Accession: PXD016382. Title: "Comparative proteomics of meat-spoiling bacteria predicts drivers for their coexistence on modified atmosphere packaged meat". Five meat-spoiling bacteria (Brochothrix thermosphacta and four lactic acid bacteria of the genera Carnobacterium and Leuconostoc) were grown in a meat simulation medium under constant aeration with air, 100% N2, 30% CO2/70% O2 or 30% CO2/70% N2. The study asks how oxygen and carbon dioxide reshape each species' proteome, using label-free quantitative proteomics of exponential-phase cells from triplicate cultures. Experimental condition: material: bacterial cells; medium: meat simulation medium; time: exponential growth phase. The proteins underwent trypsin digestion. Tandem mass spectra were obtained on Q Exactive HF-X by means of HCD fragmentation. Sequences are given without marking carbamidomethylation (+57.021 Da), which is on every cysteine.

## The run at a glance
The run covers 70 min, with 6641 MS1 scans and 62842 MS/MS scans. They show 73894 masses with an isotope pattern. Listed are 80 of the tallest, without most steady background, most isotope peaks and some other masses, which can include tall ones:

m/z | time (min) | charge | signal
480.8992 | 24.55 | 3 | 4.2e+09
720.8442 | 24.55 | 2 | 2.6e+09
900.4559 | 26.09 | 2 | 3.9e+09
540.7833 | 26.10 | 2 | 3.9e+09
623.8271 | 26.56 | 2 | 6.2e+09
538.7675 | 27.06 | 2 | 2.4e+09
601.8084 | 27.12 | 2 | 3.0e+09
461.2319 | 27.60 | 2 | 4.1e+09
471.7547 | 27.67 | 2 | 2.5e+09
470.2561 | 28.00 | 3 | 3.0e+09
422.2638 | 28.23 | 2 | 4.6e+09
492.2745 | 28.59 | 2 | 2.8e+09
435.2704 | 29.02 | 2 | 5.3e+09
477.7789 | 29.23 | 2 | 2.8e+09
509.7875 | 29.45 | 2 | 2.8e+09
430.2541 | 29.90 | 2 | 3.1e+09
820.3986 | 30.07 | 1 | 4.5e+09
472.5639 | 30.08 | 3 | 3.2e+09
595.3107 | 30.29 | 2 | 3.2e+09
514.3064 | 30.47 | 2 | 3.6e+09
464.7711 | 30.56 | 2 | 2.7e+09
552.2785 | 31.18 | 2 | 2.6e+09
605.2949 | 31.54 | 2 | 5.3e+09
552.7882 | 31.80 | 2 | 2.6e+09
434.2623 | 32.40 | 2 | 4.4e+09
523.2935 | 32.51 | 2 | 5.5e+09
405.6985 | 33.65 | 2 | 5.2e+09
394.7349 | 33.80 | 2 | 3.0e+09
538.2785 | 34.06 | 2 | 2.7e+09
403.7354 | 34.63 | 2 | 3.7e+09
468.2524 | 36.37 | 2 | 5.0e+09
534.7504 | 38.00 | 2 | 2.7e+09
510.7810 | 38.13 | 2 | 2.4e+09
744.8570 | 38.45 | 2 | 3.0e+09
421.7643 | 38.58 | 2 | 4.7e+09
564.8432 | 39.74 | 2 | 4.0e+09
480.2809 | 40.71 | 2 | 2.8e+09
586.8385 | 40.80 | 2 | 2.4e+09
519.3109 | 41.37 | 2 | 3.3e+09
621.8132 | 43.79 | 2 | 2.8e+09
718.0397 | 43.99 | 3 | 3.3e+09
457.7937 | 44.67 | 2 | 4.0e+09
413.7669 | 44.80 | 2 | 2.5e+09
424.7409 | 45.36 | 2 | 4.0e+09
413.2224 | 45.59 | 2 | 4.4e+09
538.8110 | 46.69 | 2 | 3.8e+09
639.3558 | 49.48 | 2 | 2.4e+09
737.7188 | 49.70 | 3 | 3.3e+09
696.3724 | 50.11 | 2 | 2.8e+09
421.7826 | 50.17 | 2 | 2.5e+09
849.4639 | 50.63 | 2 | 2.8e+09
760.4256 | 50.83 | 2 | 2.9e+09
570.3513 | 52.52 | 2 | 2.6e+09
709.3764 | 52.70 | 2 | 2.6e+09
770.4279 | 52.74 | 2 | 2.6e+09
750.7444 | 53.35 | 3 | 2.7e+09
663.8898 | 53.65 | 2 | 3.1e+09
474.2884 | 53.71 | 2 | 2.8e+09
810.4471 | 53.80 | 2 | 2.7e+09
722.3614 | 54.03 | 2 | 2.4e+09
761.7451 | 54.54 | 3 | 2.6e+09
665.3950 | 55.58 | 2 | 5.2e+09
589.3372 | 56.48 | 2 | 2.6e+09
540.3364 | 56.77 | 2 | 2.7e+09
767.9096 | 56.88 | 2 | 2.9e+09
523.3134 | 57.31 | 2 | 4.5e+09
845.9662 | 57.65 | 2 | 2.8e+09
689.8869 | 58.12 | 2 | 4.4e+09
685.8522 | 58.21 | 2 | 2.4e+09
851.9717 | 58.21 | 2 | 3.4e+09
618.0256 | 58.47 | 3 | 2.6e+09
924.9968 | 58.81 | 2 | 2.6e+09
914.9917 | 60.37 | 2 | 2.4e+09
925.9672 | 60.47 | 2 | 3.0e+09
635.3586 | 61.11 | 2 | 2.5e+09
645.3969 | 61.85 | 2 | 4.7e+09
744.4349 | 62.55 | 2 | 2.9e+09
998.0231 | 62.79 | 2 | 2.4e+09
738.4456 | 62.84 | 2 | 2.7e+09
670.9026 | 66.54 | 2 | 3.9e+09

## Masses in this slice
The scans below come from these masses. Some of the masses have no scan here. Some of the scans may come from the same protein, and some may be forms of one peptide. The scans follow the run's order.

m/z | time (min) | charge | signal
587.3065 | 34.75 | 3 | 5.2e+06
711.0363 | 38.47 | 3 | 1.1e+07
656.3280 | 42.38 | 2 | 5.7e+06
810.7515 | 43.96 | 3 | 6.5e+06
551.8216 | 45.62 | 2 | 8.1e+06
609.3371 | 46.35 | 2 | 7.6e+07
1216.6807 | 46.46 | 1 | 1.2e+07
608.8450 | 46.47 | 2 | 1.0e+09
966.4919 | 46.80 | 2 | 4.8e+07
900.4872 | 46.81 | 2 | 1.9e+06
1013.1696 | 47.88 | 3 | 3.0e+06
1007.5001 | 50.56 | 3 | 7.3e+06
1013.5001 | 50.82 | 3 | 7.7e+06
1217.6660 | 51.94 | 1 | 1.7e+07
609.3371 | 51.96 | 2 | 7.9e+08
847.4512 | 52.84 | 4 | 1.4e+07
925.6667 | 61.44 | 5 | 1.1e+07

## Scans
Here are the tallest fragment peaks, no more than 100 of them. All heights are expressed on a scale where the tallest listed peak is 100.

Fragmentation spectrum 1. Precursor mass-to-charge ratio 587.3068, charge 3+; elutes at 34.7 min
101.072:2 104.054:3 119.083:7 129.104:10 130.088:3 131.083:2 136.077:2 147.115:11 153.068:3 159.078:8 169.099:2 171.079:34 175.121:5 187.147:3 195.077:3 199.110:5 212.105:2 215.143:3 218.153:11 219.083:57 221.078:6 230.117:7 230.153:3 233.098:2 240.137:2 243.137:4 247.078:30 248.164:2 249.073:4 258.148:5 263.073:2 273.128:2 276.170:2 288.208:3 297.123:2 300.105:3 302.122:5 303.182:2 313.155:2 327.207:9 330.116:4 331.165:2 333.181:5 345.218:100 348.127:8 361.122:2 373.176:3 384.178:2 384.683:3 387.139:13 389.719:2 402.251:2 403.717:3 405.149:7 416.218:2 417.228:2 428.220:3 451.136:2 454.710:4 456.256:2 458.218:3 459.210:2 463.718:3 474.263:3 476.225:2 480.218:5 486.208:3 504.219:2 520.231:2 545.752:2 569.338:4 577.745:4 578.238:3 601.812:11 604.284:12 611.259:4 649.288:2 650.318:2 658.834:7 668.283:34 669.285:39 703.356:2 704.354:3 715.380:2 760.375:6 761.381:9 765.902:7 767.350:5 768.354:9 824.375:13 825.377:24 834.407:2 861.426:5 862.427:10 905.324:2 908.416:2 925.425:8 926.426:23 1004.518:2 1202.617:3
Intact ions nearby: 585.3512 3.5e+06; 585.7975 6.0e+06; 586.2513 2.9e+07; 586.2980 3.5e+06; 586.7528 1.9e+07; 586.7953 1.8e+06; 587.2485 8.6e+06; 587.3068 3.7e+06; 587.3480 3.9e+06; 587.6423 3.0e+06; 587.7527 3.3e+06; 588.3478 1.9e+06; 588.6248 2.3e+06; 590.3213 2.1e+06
Ions assigned: 101.072 Imm-Q | 175.121 y1 | 212.105 b2-H2O | 230.117 b2 | 276.170 y2 | 313.155 b3-H2O | 331.165 b3 | 601.812 y11 2+ | 649.288 y5 | 650.318 y12-NH3 2+ | 658.834 y12 2+ | 715.380 y13 2+ | 765.902 y14 2+ | 834.407 y7 | 1004.518 y9 | 1202.617 y11
Leading candidate: TQTINPTGLGKDEETR
How sure: high
Lower-ranked matches: none
Protein: Formate acetyltransferase (pflB, A0AAW9KBM5)

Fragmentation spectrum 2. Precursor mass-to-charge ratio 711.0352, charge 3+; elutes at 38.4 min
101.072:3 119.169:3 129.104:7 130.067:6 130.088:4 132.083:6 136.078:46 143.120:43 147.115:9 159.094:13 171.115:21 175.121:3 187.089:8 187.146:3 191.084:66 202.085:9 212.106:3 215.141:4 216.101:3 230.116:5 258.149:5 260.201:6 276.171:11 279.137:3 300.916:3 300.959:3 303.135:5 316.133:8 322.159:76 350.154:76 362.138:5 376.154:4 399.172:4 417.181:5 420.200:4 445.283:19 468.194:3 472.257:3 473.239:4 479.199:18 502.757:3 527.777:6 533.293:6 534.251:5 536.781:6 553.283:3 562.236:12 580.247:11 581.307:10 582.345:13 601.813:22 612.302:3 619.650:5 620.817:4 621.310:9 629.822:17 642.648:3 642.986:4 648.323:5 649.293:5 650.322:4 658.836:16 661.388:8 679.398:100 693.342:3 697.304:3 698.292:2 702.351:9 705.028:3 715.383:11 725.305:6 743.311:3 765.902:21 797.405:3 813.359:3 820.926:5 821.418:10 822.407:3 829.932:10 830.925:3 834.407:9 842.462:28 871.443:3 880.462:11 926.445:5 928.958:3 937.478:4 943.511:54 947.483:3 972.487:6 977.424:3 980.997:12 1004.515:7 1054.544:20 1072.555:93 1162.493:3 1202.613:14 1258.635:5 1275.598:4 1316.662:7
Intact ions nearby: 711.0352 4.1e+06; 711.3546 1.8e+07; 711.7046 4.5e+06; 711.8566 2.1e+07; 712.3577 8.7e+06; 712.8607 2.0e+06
Against scan 1, the neutral mass is about 371.19 Da heavier. Recurring here: scan 1's y5, y7, y9, y11, y11 2+, y12 2+, y13 2+ and y14 2+. Moved by the same mass: that scan's b3 to 702.351 (b7 here).
Ions assigned: 101.072 Imm-Q | 143.120 a2 | 171.115 b2 | 175.121 y1 | 258.149 b3 | 276.171 y2 | 303.135 internal-SNT | 473.239 b5 | 502.757 y9 2+ | 534.251 y4 | 553.283 y10 2+ | 601.813 y11 2+ | 649.293 y5 | 650.322 y12-NH3 2+ | 658.836 y12 2+ | 702.351 b7 | 705.028 p-H2O 3+ | 715.383 y13 2+ | 765.902 y14 2+ | 820.926 y15-H2O 2+ | 821.418 y15-NH3 2+ | 829.932 y15 2+ | 834.407 y7 | 871.443 y16-H2O 2+ | 880.462 y16 2+ | 928.958 y17-NH3 2+ | 937.478 y17 2+ | 947.483 y8 | 972.487 y18-NH3 2+ | 980.997 y18 2+ | 1004.515 y9 | 1202.613 y11 | 1316.662 y12
Leading candidate: GISNTQTINPTGLGKDEETR
How sure: very high
Lower-ranked matches: none
Protein: Formate acetyltransferase (pflB, A0AAW9KBM5)

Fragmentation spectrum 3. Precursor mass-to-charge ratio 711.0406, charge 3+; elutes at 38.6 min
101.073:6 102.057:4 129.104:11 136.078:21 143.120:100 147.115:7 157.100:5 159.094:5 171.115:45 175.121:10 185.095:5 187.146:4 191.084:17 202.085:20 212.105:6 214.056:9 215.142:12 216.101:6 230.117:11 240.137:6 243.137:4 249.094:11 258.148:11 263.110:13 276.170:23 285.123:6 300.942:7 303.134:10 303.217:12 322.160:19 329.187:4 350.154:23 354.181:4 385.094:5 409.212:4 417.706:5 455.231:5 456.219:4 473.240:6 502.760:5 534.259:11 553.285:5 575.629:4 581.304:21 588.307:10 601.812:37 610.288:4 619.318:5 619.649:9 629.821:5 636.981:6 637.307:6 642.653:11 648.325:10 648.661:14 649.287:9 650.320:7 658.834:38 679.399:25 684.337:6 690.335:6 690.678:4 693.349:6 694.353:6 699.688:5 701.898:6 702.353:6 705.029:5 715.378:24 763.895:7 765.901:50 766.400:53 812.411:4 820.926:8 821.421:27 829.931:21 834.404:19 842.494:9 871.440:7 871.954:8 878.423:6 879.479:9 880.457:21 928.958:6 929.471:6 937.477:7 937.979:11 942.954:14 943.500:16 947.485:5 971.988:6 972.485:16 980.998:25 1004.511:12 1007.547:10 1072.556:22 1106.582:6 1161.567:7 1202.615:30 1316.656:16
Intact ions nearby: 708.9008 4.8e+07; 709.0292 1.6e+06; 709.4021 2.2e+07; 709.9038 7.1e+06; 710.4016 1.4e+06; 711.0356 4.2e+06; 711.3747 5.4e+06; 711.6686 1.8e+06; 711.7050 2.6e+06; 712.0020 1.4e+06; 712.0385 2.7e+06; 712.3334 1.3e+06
Same precursor as scan 2 and at about the same time. Recurring here: that scan's y12, y12 2+, y13 2+, y14 2+, y15 2+, y16 2+, y17 2+ and y18 2+.
Ions assigned: 101.073 Imm-Q | 102.057 Imm-E | 143.120 a2 | 171.115 b2 | 175.121 y1 | 187.146 internal-TI-CO | 202.085 internal-SN | 212.105 internal-NP | 215.142 internal-TI | 216.101 internal-NT | 230.117 internal-TQ | 240.137 b3-H2O | 258.148 b3 | 276.170 y2 | 285.123 internal-SNT-H2O | 303.134 internal-SNT | 329.187 internal-TIN | 354.181 b4-H2O | 417.706 y7 2+ | 455.231 b5-H2O | 456.219 b5-NH3 | 473.240 b5 | 502.760 y9 2+ | 534.259 y4 | 553.285 y10 2+ | 601.812 y11 2+ | 649.287 y5 | 650.320 y12-NH3 2+ | 658.834 y12 2+ | 684.337 b7-H2O | 702.353 b7 | 705.029 p-H2O 3+ | 715.378 y13 2+ | 765.901 y14 2+ | 766.400 y14 2+ M+1 | 820.926 y15-H2O 2+ | 821.421 y15-NH3 2+ | 829.931 y15 2+ | 834.404 y7 | 880.457 y16 2+ | 928.958 y17-NH3 2+ | 937.477 y17 2+ | 937.979 y17 2+ M+1 | 947.485 y8 | 971.988 y18-H2O 2+ | 972.485 y18-NH3 2+ | 980.998 y18 2+ | 1004.511 y9 | 1202.615 y11 | 1316.656 y12
Leading candidate: GISNTQTINPTGLGKDEETR
How sure: high
Lower-ranked matches: none
Protein: Formate acetyltransferase (pflB, A0AAW9KBM5)

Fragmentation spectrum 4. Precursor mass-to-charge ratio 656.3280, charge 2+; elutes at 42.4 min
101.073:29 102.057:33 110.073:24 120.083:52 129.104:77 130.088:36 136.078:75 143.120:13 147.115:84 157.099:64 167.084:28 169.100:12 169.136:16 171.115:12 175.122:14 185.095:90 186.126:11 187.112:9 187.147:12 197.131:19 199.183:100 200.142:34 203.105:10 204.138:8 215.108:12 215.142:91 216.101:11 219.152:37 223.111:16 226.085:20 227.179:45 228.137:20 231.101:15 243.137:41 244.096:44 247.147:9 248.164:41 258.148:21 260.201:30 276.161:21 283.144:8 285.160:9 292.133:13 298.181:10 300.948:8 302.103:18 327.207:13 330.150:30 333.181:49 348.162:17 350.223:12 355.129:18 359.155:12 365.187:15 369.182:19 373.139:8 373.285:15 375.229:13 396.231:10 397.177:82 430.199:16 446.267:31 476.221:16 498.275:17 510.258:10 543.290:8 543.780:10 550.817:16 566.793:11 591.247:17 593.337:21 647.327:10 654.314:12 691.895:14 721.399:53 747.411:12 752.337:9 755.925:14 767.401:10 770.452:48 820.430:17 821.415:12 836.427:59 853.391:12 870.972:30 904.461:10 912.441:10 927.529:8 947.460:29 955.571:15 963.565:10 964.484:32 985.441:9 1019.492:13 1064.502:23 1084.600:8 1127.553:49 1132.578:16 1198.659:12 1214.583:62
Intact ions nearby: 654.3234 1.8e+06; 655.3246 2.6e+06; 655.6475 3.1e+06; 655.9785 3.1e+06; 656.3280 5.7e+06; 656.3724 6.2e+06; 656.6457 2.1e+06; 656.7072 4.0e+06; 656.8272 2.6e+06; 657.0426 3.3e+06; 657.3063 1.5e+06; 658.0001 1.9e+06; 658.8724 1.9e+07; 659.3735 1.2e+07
Ions assigned: 101.073 Imm-Q | 102.057 Imm-E | 120.083 Imm-F | 129.104 y1-H2O | 130.088 y1-NH3 | 136.078 Imm-Y | 147.115 y1 | 157.099 a2 | 167.084 b2-H2O | 185.095 b2 | 244.096 internal-DGA | 258.148 y2-H2O | 276.161 y2 | 330.150 b3-H2O | 333.181 y3 | 348.162 b3 | 446.267 y4 | 476.221 b4 | 591.247 b5 | 593.337 y5 | 721.399 y7 | 836.427 y8 | 947.460 y9-NH3 | 964.484 y9 | 1127.553 y10 | 1214.583 y11
Leading candidate: PSYQDGAFLGEK
How sure: very high
Lower-ranked matches: none
Protein: Formate acetyltransferase (pflB, A0AAW9KBM5)

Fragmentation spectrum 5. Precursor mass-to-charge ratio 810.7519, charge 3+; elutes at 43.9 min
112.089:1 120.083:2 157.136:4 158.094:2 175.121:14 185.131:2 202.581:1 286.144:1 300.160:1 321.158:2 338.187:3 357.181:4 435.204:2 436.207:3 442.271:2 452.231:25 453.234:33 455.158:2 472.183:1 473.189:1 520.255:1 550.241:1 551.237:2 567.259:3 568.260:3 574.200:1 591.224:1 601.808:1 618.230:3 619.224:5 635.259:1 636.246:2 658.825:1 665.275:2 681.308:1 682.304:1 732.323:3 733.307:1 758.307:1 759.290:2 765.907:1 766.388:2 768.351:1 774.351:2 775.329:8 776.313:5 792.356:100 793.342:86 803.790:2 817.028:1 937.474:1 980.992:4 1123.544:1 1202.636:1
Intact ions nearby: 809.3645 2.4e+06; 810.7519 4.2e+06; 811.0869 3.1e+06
Against scan 3, the neutral mass is about 299.13 Da heavier. The peaks in common include scan 3's y1, y11, y11 2+, y12 2+, y14 2+, y17 2+ and y18 2+.
Ions assigned: 112.089 Imm-R-NH3 | 157.136 a2 | 158.094 y1-NH3 | 175.121 y1 | 185.131 b2 | 300.160 b3 | 357.181 b4 | 601.808 y11 2+ | 658.825 y12 2+ | 765.907 y14 2+ | 937.474 y17 2+ | 980.992 y18 2+ | 1123.544 y21 2+ | 1202.636 y11
Leading candidate: ALDGISNTQTINPTGLGKDEETR
How sure: high
Lower-ranked matches: none
Protein: Formate acetyltransferase (pflB, A0AAW9KBM5)

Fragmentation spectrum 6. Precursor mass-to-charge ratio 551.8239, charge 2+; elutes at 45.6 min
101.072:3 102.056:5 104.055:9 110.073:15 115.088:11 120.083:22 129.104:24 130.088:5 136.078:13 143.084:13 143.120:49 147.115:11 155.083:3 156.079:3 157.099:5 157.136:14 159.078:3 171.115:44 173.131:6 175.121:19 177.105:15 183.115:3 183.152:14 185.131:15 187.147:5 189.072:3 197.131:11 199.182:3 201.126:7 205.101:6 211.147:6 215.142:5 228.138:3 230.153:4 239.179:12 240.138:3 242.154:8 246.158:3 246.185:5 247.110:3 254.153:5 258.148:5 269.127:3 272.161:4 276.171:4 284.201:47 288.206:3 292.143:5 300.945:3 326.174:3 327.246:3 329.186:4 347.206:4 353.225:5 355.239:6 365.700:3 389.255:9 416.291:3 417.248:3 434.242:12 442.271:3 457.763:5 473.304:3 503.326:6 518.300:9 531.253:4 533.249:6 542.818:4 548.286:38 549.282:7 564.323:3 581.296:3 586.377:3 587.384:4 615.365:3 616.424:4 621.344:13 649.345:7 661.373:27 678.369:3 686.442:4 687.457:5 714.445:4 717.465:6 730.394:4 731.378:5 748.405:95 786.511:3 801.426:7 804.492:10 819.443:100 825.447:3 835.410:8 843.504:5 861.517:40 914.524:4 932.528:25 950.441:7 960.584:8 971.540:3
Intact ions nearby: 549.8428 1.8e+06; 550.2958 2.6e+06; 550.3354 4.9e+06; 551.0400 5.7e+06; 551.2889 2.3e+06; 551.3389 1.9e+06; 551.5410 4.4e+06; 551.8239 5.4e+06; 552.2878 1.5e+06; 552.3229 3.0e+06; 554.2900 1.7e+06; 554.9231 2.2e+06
Ions assigned: 143.120 a2 | 157.136 internal-LA-CO | 159.078 internal-AS | 171.115 b2 | 173.131 internal-SL-CO | 175.121 y1 | 183.115 internal-SL-H2O | 185.131 internal-LA | 201.126 internal-SL | 228.138 internal-LN | 246.158 y2 | 284.201 b3 | 327.246 a4 | 347.206 y3 | 355.239 b4 | 365.700 y7-H2O 2+ | 434.242 y4 | 442.271 b5 | 457.763 y9-H2O 2+ | 542.818 p-H2O 2+ | 548.286 y5 | 661.373 y6 | 730.394 y7-H2O | 731.378 y7-NH3 | 748.405 y7 | 801.426 y8-H2O | 819.443 y8 | 914.524 y9-H2O | 932.528 y9
Leading candidate: GLLASLNSTAR
How sure: very high
Lower-ranked matches: none
Protein: Formate acetyltransferase (pflB, A0AAW9KBM5)

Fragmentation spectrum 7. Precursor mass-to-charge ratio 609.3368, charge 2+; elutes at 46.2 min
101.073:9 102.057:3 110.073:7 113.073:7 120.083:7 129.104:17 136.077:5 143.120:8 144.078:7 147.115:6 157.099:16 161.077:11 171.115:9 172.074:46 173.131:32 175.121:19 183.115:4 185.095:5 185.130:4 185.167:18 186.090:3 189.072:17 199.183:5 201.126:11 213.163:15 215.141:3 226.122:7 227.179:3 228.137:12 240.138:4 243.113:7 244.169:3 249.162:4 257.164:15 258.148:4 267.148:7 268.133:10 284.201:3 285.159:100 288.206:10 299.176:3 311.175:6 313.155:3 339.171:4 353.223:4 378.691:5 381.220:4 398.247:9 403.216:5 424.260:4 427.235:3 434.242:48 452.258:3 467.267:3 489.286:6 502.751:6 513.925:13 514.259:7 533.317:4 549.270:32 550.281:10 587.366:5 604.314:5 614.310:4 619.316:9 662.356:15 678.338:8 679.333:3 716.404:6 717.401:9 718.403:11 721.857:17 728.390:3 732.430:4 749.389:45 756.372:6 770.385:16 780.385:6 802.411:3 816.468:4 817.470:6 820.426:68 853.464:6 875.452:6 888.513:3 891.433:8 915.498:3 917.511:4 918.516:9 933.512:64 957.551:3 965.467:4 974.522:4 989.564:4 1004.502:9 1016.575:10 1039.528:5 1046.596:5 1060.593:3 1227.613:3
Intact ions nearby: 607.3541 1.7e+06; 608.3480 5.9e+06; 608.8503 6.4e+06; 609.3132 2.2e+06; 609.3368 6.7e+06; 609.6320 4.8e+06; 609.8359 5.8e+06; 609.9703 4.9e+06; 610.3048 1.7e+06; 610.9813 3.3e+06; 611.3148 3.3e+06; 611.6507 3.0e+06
Ions assigned: 143.120 internal-GL-CO | 144.078 a2 | 171.115 internal-GL | 172.074 b2 | 173.131 internal-SL-CO | 175.121 y1 | 183.115 internal-SL-H2O | 185.130 internal-LA | 199.183 internal-LL-CO | 201.126 internal-SL | 227.179 internal-LL | 257.164 a3 | 267.148 b3-H2O | 268.133 b3-NH3 | 284.201 internal-GLL | 285.159 b3 | 381.220 b4-NH3 | 398.247 b4 | 434.242 y4 | 452.258 b5-NH3 | 549.270 y5 | 662.356 y6 | 749.389 y7 | 802.411 y8-H2O | 820.426 y8 | 915.498 y9-H2O | 933.512 y9 | 1046.596 y10
Leading candidate: NGLLASLN(deam)STAR
How sure: very high
Lower-ranked matches: none
Protein: Formate acetyltransferase (pflB, A0AAW9KBM5)

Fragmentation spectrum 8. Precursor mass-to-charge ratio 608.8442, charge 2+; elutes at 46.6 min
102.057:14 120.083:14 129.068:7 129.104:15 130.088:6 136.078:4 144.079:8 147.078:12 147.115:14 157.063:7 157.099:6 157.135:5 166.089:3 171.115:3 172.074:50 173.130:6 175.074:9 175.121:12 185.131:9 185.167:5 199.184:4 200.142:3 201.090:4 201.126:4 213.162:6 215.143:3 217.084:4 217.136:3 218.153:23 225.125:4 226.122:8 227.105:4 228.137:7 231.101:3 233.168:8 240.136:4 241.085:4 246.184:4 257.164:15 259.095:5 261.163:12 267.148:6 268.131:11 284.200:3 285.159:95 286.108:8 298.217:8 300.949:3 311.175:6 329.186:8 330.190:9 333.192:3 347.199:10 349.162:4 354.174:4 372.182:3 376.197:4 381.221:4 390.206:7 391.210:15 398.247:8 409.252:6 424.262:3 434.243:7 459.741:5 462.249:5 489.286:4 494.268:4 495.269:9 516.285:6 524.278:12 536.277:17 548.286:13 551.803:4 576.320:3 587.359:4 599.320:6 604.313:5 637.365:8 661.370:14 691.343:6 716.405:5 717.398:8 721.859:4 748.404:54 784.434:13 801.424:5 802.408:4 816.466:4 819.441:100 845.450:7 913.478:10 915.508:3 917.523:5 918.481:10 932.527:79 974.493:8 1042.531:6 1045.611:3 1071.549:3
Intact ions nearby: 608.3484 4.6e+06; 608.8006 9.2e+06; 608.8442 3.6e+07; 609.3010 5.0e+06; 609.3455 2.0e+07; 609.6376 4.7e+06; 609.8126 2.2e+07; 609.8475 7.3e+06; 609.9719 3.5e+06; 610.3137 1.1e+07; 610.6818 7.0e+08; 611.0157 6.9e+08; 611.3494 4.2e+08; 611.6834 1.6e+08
Relative to scan 7, the neutral mass is about 0.99 Da lighter. Recurring here: that scan's b2, b3, b4, y1 and y4. Shifted by that mass: scan 7's y5 to 548.286, y6 to 661.370, y7 to 748.404, y8 to 819.441, y9 to 932.527.
Ions assigned: 144.079 a2 | 157.135 internal-LA-CO | 171.115 internal-GL | 172.074 b2 | 173.130 internal-SL-CO | 175.121 y1 | 185.131 internal-LA | 201.126 internal-SL | 257.164 a3 | 267.148 b3-H2O | 268.131 b3-NH3 | 284.200 internal-GLL | 285.159 b3 | 298.217 internal-LLA | 381.221 b4-NH3 | 398.247 b4 | 434.243 y4 | 548.286 y5 | 661.370 y6 | 748.404 y7 | 801.424 y8-H2O | 802.408 y8-NH3 | 819.441 y8 | 915.508 y9-NH3 | 932.527 y9 | 1045.611 y10
Leading candidate: NGLLASLNSTAR
How sure: very high
Lower-ranked matches: none
Protein: Formate acetyltransferase (pflB, A0AAW9KBM5)
Likely co-fragmented peptide: GVAATVIDISNR, charge 2, m/z 608.35; its peaks: 157.099 b2 | 228.137 b3 | 376.197 y3 | 489.286 y4 | 604.313 y5 | 717.398 y6 | 816.466 y7

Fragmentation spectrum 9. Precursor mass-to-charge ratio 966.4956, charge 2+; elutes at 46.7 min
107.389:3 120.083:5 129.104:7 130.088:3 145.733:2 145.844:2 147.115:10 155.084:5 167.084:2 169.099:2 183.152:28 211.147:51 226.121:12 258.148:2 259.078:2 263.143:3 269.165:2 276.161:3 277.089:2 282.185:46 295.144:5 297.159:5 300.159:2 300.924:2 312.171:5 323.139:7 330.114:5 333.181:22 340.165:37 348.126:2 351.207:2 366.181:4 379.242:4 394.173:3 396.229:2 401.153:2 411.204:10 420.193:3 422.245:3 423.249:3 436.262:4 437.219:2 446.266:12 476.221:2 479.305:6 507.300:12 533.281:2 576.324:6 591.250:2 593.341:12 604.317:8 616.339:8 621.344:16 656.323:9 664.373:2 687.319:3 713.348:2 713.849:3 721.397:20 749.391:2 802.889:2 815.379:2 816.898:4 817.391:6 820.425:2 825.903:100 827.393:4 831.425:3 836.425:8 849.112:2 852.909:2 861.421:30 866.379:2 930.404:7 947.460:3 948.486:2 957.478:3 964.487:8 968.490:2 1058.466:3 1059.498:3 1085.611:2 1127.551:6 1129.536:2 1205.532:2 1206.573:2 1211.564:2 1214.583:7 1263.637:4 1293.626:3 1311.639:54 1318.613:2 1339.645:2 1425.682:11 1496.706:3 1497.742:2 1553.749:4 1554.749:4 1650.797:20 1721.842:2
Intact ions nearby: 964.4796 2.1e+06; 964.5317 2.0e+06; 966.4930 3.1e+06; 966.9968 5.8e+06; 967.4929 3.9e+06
Against scan 4, this peptide measures about 620.34 Da heavier. Shared peaks include scan 4's y3, y4, y5, y7, y8, y9, y10 and y11. Moved by the same mass: that scan's b3 to 968.490 (b10 here).
Ions assigned: 120.083 Imm-F | 129.104 y1-H2O | 130.088 y1-NH3 | 147.115 y1 | 155.084 internal-PG | 169.099 internal-AP | 183.152 a2 | 211.147 b2 | 226.121 internal-APG | 258.148 y2-H2O | 276.161 y2 | 282.185 b3 | 297.159 internal-APGA | 300.159 internal-LGE | 333.181 y3 | 340.165 internal-PGAN | 379.242 b4 | 436.262 b5 | 437.219 internal-PGANP | 446.266 y4 | 476.221 internal-PSYQ | 479.305 a6 | 507.300 b6 | 591.250 internal-PSYQD | 593.341 y5 | 604.317 b7-NH3 | 621.344 b7 | 656.323 y12 2+ | 664.373 y6 | 713.348 y13 2+ | 713.849 y13 2+ M+1 | 721.397 y7 | 816.898 y16-H2O 2+ | 817.391 y16-NH3 2+ | 825.903 y16 2+ | 836.425 y8 | 852.909 y17-NH3 2+ | 861.421 y17 2+ | 947.460 y9-NH3 | 957.478 p-H2O 2+ | 964.487 y9 | 968.490 b10 | 1127.551 y10 | 1214.583 y11 | 1293.626 y12-H2O | 1311.639 y12 | 1339.645 b14 | 1425.682 y13 | 1553.749 y15 | 1554.749 y15 M+1 | 1650.797 y16 | 1721.842 y17
Leading candidate: PLAPGANPSYQDGAFLGEK
How sure: very high
Lower-ranked matches: none
Protein: Formate acetyltransferase (pflB, A0AAW9KBM5)

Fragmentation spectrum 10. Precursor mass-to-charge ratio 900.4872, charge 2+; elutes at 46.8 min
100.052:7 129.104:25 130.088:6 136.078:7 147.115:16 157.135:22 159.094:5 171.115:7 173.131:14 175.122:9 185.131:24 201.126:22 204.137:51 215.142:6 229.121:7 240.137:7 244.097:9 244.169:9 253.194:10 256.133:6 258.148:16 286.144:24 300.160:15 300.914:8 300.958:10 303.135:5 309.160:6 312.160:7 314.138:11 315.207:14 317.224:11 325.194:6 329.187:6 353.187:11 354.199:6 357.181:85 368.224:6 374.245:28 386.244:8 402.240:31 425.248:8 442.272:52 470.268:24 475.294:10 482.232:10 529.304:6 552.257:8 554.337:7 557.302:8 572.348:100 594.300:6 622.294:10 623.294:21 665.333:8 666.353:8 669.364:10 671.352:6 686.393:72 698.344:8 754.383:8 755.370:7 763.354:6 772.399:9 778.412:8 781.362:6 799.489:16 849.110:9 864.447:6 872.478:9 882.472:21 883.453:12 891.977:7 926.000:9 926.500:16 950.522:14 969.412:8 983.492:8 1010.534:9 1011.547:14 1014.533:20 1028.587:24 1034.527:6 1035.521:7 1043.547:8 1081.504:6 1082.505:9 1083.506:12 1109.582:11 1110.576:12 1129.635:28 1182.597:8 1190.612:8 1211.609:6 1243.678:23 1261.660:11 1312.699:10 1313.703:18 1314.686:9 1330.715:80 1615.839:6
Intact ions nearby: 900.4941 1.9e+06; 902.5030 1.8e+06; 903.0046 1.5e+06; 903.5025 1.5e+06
Compared with scan 5, this peptide measures about 630.27 Da lighter. The peaks in common include scan 5's b2, b3 and b4. Shifted by that mass: that scan's y11 to 572.348 (y6 here).
Ions assigned: 129.104 y1-H2O | 130.088 y1-NH3 | 147.115 y1 | 157.135 a2 | 171.115 internal-GI | 173.131 internal-IS-CO | 185.131 b2 | 201.126 internal-IS | 204.137 y2 | 215.142 internal-TI | 229.121 internal-LD | 240.137 internal-GIS-H2O | 256.133 internal-PTG | 258.148 internal-GIS | 286.144 internal-LDG | 300.160 b3 | 303.135 internal-SNT | 317.224 y3 | 325.194 internal-INP | 329.187 a4 | 357.181 b4 | 374.245 y4 | 442.272 a5 | 470.268 b5 | 475.294 y5 | 529.304 a6 | 554.337 y6-H2O | 557.302 b6 | 572.348 y6 | 669.364 y7-NH3 | 671.352 b7 | 686.393 y7 | 754.383 b8-H2O | 755.370 b8-NH3 | 772.399 b8 | 891.977 p-NH3 2+ | 983.492 b10-H2O | 1028.587 y10 | 1129.635 y11 | 1211.609 b12-NH3 | 1243.678 y12 | 1312.699 y13-H2O | 1330.715 y13 | 1615.839 y16
Leading candidate: ALDGISNTQTINPTGLGK
How sure: very high
Lower-ranked matches: none
Protein: Formate acetyltransferase (pflB, A0AAW9KBM5)

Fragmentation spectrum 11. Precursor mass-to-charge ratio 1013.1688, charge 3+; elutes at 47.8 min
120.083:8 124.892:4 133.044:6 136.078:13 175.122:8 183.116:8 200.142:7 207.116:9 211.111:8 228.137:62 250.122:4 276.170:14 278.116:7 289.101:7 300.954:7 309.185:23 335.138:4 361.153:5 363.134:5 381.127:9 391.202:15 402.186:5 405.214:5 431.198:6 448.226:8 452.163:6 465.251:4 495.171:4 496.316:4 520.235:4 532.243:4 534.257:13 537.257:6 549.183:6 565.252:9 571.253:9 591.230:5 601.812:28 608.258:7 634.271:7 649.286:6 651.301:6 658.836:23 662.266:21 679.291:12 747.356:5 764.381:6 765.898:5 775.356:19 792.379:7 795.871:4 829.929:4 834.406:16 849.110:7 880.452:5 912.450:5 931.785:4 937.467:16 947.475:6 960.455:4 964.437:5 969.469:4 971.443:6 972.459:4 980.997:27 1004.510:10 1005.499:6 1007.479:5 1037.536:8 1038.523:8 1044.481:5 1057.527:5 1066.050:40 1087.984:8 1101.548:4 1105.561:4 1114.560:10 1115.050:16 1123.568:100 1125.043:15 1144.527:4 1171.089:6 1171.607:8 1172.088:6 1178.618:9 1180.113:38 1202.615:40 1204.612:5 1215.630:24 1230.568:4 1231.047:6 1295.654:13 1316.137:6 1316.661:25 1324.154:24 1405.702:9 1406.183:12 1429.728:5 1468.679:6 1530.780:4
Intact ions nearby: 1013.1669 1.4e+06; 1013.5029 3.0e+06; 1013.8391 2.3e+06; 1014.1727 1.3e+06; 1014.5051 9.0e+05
Compared with scan 5, this peptide measures about 607.25 Da heavier. Shared peaks include scan 5's y1, y11, y11 2+, y12 2+, y14 2+, y17 2+, y18 2+ and y21 2+. Moved by the same mass: scan 5's b2 to 792.379 (b7 here), b4 to 964.437 (b9 here).
Ions assigned: 133.044 Imm-C(cam) | 136.078 Imm-Y | 175.122 y1 | 200.142 a2 | 211.111 b2-NH3 | 228.137 b2 | 250.122 internal-NY-CO | 276.170 y2 | 278.116 internal-NY | 289.101 internal-GCA | 335.138 internal-NYG | 381.127 internal-YGC | 391.202 b3 | 402.186 internal-GCAL | 405.214 y3 | 431.198 b4-NH3 | 448.226 b4 | 452.163 internal-YGCA | 465.251 y8-H2O 2+ | 495.171 internal-NYGC | 534.257 y4 | 591.230 b5-NH3 | 601.812 y11 2+ | 608.258 b5 | 649.286 y5 | 651.301 a6 | 658.836 y12 2+ | 662.266 b6-NH3 | 679.291 b6 | 764.381 a7 | 765.898 y14 2+ | 775.356 b7-NH3 | 792.379 b7 | 829.929 y15 2+ | 834.406 y7 | 880.452 y16 2+ | 937.467 y17 2+ | 947.475 y8 | 964.437 b9 | 980.997 y18 2+ | 1004.510 y9 | 1007.479 p-NH3 3+ | 1037.536 y19 2+ | 1057.527 y20-NH3 2+ | 1066.050 y20 2+ | 1105.561 y10 | 1114.560 y21-H2O 2+ | 1115.050 y21-NH3 2+ | 1123.568 y21 2+ | 1171.089 y22-H2O 2+ | 1171.607 y22-NH3 2+ | 1180.113 y22 2+ | 1202.615 y11 | 1215.630 y23 2+ | 1295.654 y24 2+ | 1316.661 y12 | 1324.154 y25 2+ | 1405.702 y26 2+ | 1429.728 y13 | 1530.780 y14
Leading candidate: LNYGCALDGISNTQTINPTGLGKDEETR
How sure: very high
Lower-ranked matches: none
Protein: Formate acetyltransferase (pflB, A0AAW9KBM5)

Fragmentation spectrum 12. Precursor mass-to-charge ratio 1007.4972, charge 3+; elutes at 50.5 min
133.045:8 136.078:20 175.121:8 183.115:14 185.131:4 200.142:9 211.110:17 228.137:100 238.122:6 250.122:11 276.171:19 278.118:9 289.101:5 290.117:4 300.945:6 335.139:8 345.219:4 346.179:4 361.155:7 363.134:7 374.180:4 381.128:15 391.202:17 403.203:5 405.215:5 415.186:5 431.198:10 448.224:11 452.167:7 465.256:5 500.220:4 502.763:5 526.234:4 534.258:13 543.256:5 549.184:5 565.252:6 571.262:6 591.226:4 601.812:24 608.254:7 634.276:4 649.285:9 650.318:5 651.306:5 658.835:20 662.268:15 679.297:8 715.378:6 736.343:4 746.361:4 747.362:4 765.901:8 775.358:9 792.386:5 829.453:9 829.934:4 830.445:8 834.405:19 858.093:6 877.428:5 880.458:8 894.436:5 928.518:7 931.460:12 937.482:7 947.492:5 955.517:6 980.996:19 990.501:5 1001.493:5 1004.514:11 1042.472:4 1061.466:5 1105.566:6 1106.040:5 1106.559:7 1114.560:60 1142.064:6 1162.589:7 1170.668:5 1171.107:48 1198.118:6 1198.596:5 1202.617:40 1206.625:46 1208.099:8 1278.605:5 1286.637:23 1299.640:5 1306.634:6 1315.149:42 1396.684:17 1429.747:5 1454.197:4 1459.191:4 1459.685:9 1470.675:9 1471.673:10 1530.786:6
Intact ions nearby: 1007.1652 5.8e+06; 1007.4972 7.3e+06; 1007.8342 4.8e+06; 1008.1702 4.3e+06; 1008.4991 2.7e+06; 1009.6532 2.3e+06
Ions assigned: none made
Leading candidate: unidentified

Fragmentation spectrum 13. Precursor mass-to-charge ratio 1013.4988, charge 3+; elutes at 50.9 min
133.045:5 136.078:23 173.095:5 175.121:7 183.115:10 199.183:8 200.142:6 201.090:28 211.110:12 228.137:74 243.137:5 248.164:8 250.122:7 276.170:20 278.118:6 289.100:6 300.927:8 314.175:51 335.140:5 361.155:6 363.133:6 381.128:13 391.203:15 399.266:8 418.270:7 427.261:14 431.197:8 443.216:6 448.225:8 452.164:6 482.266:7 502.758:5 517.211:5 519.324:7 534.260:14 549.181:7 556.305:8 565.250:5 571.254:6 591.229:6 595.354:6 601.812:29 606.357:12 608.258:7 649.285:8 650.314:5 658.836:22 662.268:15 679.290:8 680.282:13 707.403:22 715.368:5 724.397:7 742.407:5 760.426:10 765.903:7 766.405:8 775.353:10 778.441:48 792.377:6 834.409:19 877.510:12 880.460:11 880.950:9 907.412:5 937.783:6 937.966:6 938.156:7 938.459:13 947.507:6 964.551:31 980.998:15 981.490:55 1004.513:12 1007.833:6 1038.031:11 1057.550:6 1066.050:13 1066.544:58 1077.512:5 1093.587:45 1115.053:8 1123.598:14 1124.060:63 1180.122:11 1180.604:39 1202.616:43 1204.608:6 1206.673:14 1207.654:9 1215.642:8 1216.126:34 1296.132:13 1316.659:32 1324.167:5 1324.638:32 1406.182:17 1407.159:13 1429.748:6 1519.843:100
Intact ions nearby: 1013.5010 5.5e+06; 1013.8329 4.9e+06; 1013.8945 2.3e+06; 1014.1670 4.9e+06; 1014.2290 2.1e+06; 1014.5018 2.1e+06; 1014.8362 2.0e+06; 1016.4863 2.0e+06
Against scan 11, the neutral mass is about 0.99 Da heavier. The peaks in common include that scan's y9, y11, y11 2+, y12, y12 2+, y13, y14 2+ and y16 2+. Shifted by that mass, divided by the ion's charge: that scan's y17 2+ to 937.966, y18 2+ to 981.490, y19 2+ to 1038.031, y20 2+ to 1066.544, y21 2+ to 1124.060.
Ions assigned: 133.045 Imm-C(cam) | 136.078 Imm-Y | 175.121 y1 | 200.142 a2 | 211.110 b2-NH3 | 228.137 b2 | 250.122 internal-NY-CO | 276.170 y2 | 278.118 internal-NY | 289.100 internal-GCA | 335.140 internal-NYG | 381.128 internal-YGC | 391.203 b3 | 431.197 b4-NH3 | 448.225 b4 | 452.164 internal-YGCA | 502.758 y9 2+ | 534.260 y4 | 591.229 b5-NH3 | 601.812 y11 2+ | 608.258 b5 | 649.285 y5 | 650.314 y12-NH3 2+ | 658.836 y12 2+ | 662.268 b6-NH3 | 679.290 b6 | 715.368 y13 2+ | 765.903 y14 2+ | 766.405 y14 2+ M+1 | 775.353 b7-NH3 | 792.377 b7 | 834.409 y7 | 880.460 y16 2+ | 907.412 b8 | 937.783 y26 3+ | 937.966 y17 2+ | 981.490 y18 2+ | 1004.513 y9 | 1007.833 p-NH3 3+ | 1038.031 y19 2+ | 1057.550 y20-H2O 2+ | 1066.544 y20 2+ | 1077.512 b10 | 1115.053 y21-H2O 2+ | 1124.060 y21 2+ | 1180.604 y22 2+ | 1202.616 y11 | 1216.126 y23 2+ | 1296.132 y24 2+ | 1316.659 y12 | 1324.638 y25 2+ | 1406.182 y26 2+ | 1429.748 y13
Leading candidate: LNYGCALDGISN(deam)TQTINPTGLGKDEETR
How sure: moderate
Lower-ranked matches: LNYGCALDGISNTQ(deam)TINPTGLGKDEETR, very low
The fragments leave the site open.
Protein: Formate acetyltransferase (pflB, A0AAW9KBM5)

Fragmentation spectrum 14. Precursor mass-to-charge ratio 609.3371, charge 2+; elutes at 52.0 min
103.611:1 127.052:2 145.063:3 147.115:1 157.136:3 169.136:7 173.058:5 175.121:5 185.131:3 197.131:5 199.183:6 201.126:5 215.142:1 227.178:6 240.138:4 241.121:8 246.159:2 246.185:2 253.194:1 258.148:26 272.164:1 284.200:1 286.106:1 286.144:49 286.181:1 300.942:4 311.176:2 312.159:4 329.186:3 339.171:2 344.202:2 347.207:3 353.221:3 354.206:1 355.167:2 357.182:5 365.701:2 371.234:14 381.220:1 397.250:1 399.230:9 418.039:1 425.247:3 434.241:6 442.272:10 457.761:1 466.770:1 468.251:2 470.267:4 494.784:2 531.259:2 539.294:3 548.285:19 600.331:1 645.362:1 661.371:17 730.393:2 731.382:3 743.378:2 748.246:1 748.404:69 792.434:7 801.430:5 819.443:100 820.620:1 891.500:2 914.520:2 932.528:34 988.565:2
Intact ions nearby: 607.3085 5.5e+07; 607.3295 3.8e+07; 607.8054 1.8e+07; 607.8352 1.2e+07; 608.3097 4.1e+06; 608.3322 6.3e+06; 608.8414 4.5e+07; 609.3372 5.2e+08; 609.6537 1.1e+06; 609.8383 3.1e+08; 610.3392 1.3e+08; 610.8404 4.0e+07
Against scan 8, this peptide measures about 0.99 Da heavier. Shared peaks include scan 8's y1, y4, y5, y6, y7, y8 and y9. Moved by the same mass: scan 8's b2 to 173.058, b3 to 286.144, b4 to 399.230.
Ions assigned: 145.063 a2 | 157.136 internal-LA-CO | 173.058 b2 | 175.121 y1 | 185.131 internal-LA | 199.183 internal-LL-CO | 201.126 internal-SL | 227.178 internal-LL | 246.159 y2 | 258.148 a3 | 272.164 internal-LAS | 284.200 internal-GLL | 286.144 b3 | 347.207 y3 | 365.701 y7-H2O 2+ | 371.234 a4 | 381.220 b4-H2O | 399.230 b4 | 434.241 y4 | 442.272 a5 | 457.761 y9-H2O 2+ | 466.770 y9 2+ | 470.267 b5 | 531.259 y5-NH3 | 539.294 b6-H2O | 548.285 y5 | 600.331 p-H2O 2+ | 661.371 y6 | 730.393 y7-H2O | 731.382 y7-NH3 | 748.404 y7 | 801.430 y8-H2O | 819.443 y8 | 914.520 y9-H2O | 932.528 y9
Leading candidate: N(deam)GLLASLNSTAR
How sure: very high
Lower-ranked matches: none
Protein: Formate acetyltransferase (pflB, A0AAW9KBM5)

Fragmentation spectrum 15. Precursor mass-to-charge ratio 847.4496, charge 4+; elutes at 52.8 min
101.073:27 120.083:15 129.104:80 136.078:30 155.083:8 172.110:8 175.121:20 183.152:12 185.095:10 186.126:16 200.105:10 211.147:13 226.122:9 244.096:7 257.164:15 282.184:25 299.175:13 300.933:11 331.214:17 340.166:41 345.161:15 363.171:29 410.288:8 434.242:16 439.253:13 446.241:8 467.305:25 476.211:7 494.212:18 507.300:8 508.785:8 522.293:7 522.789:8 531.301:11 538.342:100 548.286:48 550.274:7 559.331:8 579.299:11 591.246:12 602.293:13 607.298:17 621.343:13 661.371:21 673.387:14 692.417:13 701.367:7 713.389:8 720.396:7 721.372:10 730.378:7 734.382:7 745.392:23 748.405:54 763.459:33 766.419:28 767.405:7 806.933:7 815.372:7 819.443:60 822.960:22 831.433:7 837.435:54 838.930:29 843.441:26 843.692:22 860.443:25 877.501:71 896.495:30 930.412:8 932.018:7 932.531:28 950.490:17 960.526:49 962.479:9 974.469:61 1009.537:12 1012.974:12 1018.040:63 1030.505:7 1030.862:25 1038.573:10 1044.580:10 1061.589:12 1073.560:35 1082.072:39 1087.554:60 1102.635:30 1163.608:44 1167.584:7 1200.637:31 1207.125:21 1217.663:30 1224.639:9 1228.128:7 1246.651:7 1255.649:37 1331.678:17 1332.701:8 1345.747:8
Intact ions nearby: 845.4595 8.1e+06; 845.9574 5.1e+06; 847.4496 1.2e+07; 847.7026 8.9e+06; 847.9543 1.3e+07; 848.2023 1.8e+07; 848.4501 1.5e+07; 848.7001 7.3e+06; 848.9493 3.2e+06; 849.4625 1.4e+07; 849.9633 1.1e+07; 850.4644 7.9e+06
Against scan 14, the neutral mass is about 2169.11 Da heavier. The peaks in common include scan 14's y1, y4, y5, y6, y7, y8 and y9.
Ions assigned: 101.073 a2 | 120.083 Imm-F | 136.078 Imm-Y | 155.083 internal-PG | 175.121 y1 | 183.152 internal-PL-CO | 185.095 internal-PS | 186.126 internal-GK | 211.147 internal-PL | 226.122 internal-APG | 244.096 internal-QD | 257.164 b3 | 282.184 internal-PLA | 340.166 internal-PGAN | 434.242 y4 | 439.253 b10 2+ | 467.305 b5 | 507.300 internal-PLAPGA | 522.293 b12-H2O 2+ | 522.789 b12-NH3 2+ | 531.301 b12 2+ | 538.342 b6 | 548.286 y5 | 591.246 internal-PSYQD | 661.371 y6 | 673.387 y13 2+ | 692.417 b8 | 734.382 b15 2+ | 748.405 y7 | 763.459 b9 | 766.419 y15 2+ | 819.443 y8 | 822.960 y16 2+ | 837.435 y24 3+ | 877.501 b10 | 896.495 y17 2+ | 932.018 y18 2+ | 932.531 y9 | 950.490 y28 3+ | 960.526 y19 2+ | 1009.537 y20-NH3 2+ | 1018.040 y20 2+ | 1061.589 b12 | 1073.560 y21-NH3 2+ | 1082.072 y21 2+ | 1102.635 y11 | 1163.608 y22 2+ | 1200.637 y12-NH3 | 1207.125 y23 2+ | 1217.663 y12 | 1228.128 b25 2+ | 1246.651 y24-H2O 2+ | 1255.649 y24 2+ | 1345.747 y13
Leading candidate: AGKPLAPGANPSYQDGAFLGEKN(deam)GLLASLNSTAR
How sure: very high
Lower-ranked matches: none
Protein: Formate acetyltransferase (pflB, A0AAW9KBM5)

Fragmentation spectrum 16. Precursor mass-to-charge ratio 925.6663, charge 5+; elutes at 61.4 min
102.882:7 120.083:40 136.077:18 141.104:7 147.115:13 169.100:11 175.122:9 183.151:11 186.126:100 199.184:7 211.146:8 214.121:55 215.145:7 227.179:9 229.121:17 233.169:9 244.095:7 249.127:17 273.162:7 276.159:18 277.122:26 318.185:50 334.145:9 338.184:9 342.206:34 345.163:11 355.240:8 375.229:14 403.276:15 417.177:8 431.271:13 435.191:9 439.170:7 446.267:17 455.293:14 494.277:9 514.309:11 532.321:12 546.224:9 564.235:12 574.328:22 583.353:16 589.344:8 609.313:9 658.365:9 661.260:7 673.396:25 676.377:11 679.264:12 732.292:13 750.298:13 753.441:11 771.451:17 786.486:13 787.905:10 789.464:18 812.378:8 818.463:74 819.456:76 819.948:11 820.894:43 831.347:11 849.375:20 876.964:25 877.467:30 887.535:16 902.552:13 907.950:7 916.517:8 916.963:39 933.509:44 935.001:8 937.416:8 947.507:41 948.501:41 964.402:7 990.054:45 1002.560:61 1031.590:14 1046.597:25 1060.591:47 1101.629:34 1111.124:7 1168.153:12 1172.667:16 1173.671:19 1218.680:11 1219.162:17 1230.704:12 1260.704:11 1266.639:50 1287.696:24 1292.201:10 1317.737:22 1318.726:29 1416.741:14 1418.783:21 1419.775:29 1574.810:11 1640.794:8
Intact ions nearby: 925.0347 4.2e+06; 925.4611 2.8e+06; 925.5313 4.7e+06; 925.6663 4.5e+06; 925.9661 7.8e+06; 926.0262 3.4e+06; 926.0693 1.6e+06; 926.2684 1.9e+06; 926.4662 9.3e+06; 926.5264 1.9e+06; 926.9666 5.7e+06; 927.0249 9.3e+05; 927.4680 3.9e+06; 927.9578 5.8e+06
Ions assigned: 120.083 Imm-F | 136.077 Imm-Y | 175.122 y1 | 186.126 a2 | 214.121 b2 | 342.206 internal-LLD | 345.163 b3 | 455.293 internal-LLLD | 819.456 y14 2+ | 876.964 y15 2+ | 877.467 y15 2+ M+1 | 933.509 y16 2+ | 990.054 y17 2+ | 1046.597 y18 2+ | 1111.124 y19 2+ | 1168.153 y20 2+ | 1230.704 y10 | 1292.201 y22 2+
Leading candidate: NVMDGYFDNSGYHLNVNVFTNELLLDAQAHPEKYPNLTIR picked at isotope +2
How sure: low
Lower-ranked matches: NVMDGYFDNSGYHLN(deam)VNVFTNELLLDAQAHPEKYPNLTIR picked at isotope +1, very low; NVMDGYFDN(deam)SGYHLNVNVFTNELLLDAQAHPEKYPNLTIR picked at isotope +1, very low; NVMDGYFDNSGYHLNVN(deam)VFTNELLLDAQAHPEKYPNLTIR picked at isotope +1, very low
The 1 Da shift has two readings: isotope or deamidation.
Protein: Formate acetyltransferase (pflB, A0AAW9KBM5), if the peptide is right

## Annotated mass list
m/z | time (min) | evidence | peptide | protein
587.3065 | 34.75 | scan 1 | TQTINPTGLGKDEETR | pflB
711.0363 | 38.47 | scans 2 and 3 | GISNTQTINPTGLGKDEETR | pflB
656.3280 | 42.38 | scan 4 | PSYQDGAFLGEK | pflB
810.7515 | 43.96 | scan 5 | ALDGISNTQTINPTGLGKDEETR | pflB
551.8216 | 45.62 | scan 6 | GLLASLNSTAR | pflB
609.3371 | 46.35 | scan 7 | NGLLASLN(deam)STAR | pflB
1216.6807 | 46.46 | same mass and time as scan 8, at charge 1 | NGLLASLNSTAR | pflB
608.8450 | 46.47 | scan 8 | NGLLASLNSTAR | pflB
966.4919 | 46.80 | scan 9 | PLAPGANPSYQDGAFLGEK | pflB
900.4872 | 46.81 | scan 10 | ALDGISNTQTINPTGLGK | pflB
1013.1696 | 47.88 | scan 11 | LNYGCALDGISNTQTINPTGLGKDEETR | pflB
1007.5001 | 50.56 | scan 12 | no label | -
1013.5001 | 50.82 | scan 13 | LNYGCALDGISN(deam)TQTINPTGLGKDEETR (site uncertain) | pflB
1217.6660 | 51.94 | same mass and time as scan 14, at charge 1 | N(deam)GLLASLNSTAR | pflB
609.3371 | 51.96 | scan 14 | N(deam)GLLASLNSTAR | pflB
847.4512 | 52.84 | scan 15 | AGKPLAPGANPSYQDGAFLGEKN(deam)GLLASLNSTAR | pflB
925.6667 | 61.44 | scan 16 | NVMDGYFDNSGYHLNVNVFTNELLLDAQAHPEKYPNLTIR picked at isotope +2 (only a guess) | pflB, if the peptide is right

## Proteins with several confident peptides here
- Scans 1, 2, 3, 4, 5, 6, 7, 8, 9, 10, 11, 13, 14 and 15: 10 peptides of Formate acetyltransferase (pflB, A0AAW9KBM5). These scans cover residues 614-675 of its 748 residues. Scan 16 may belong here too.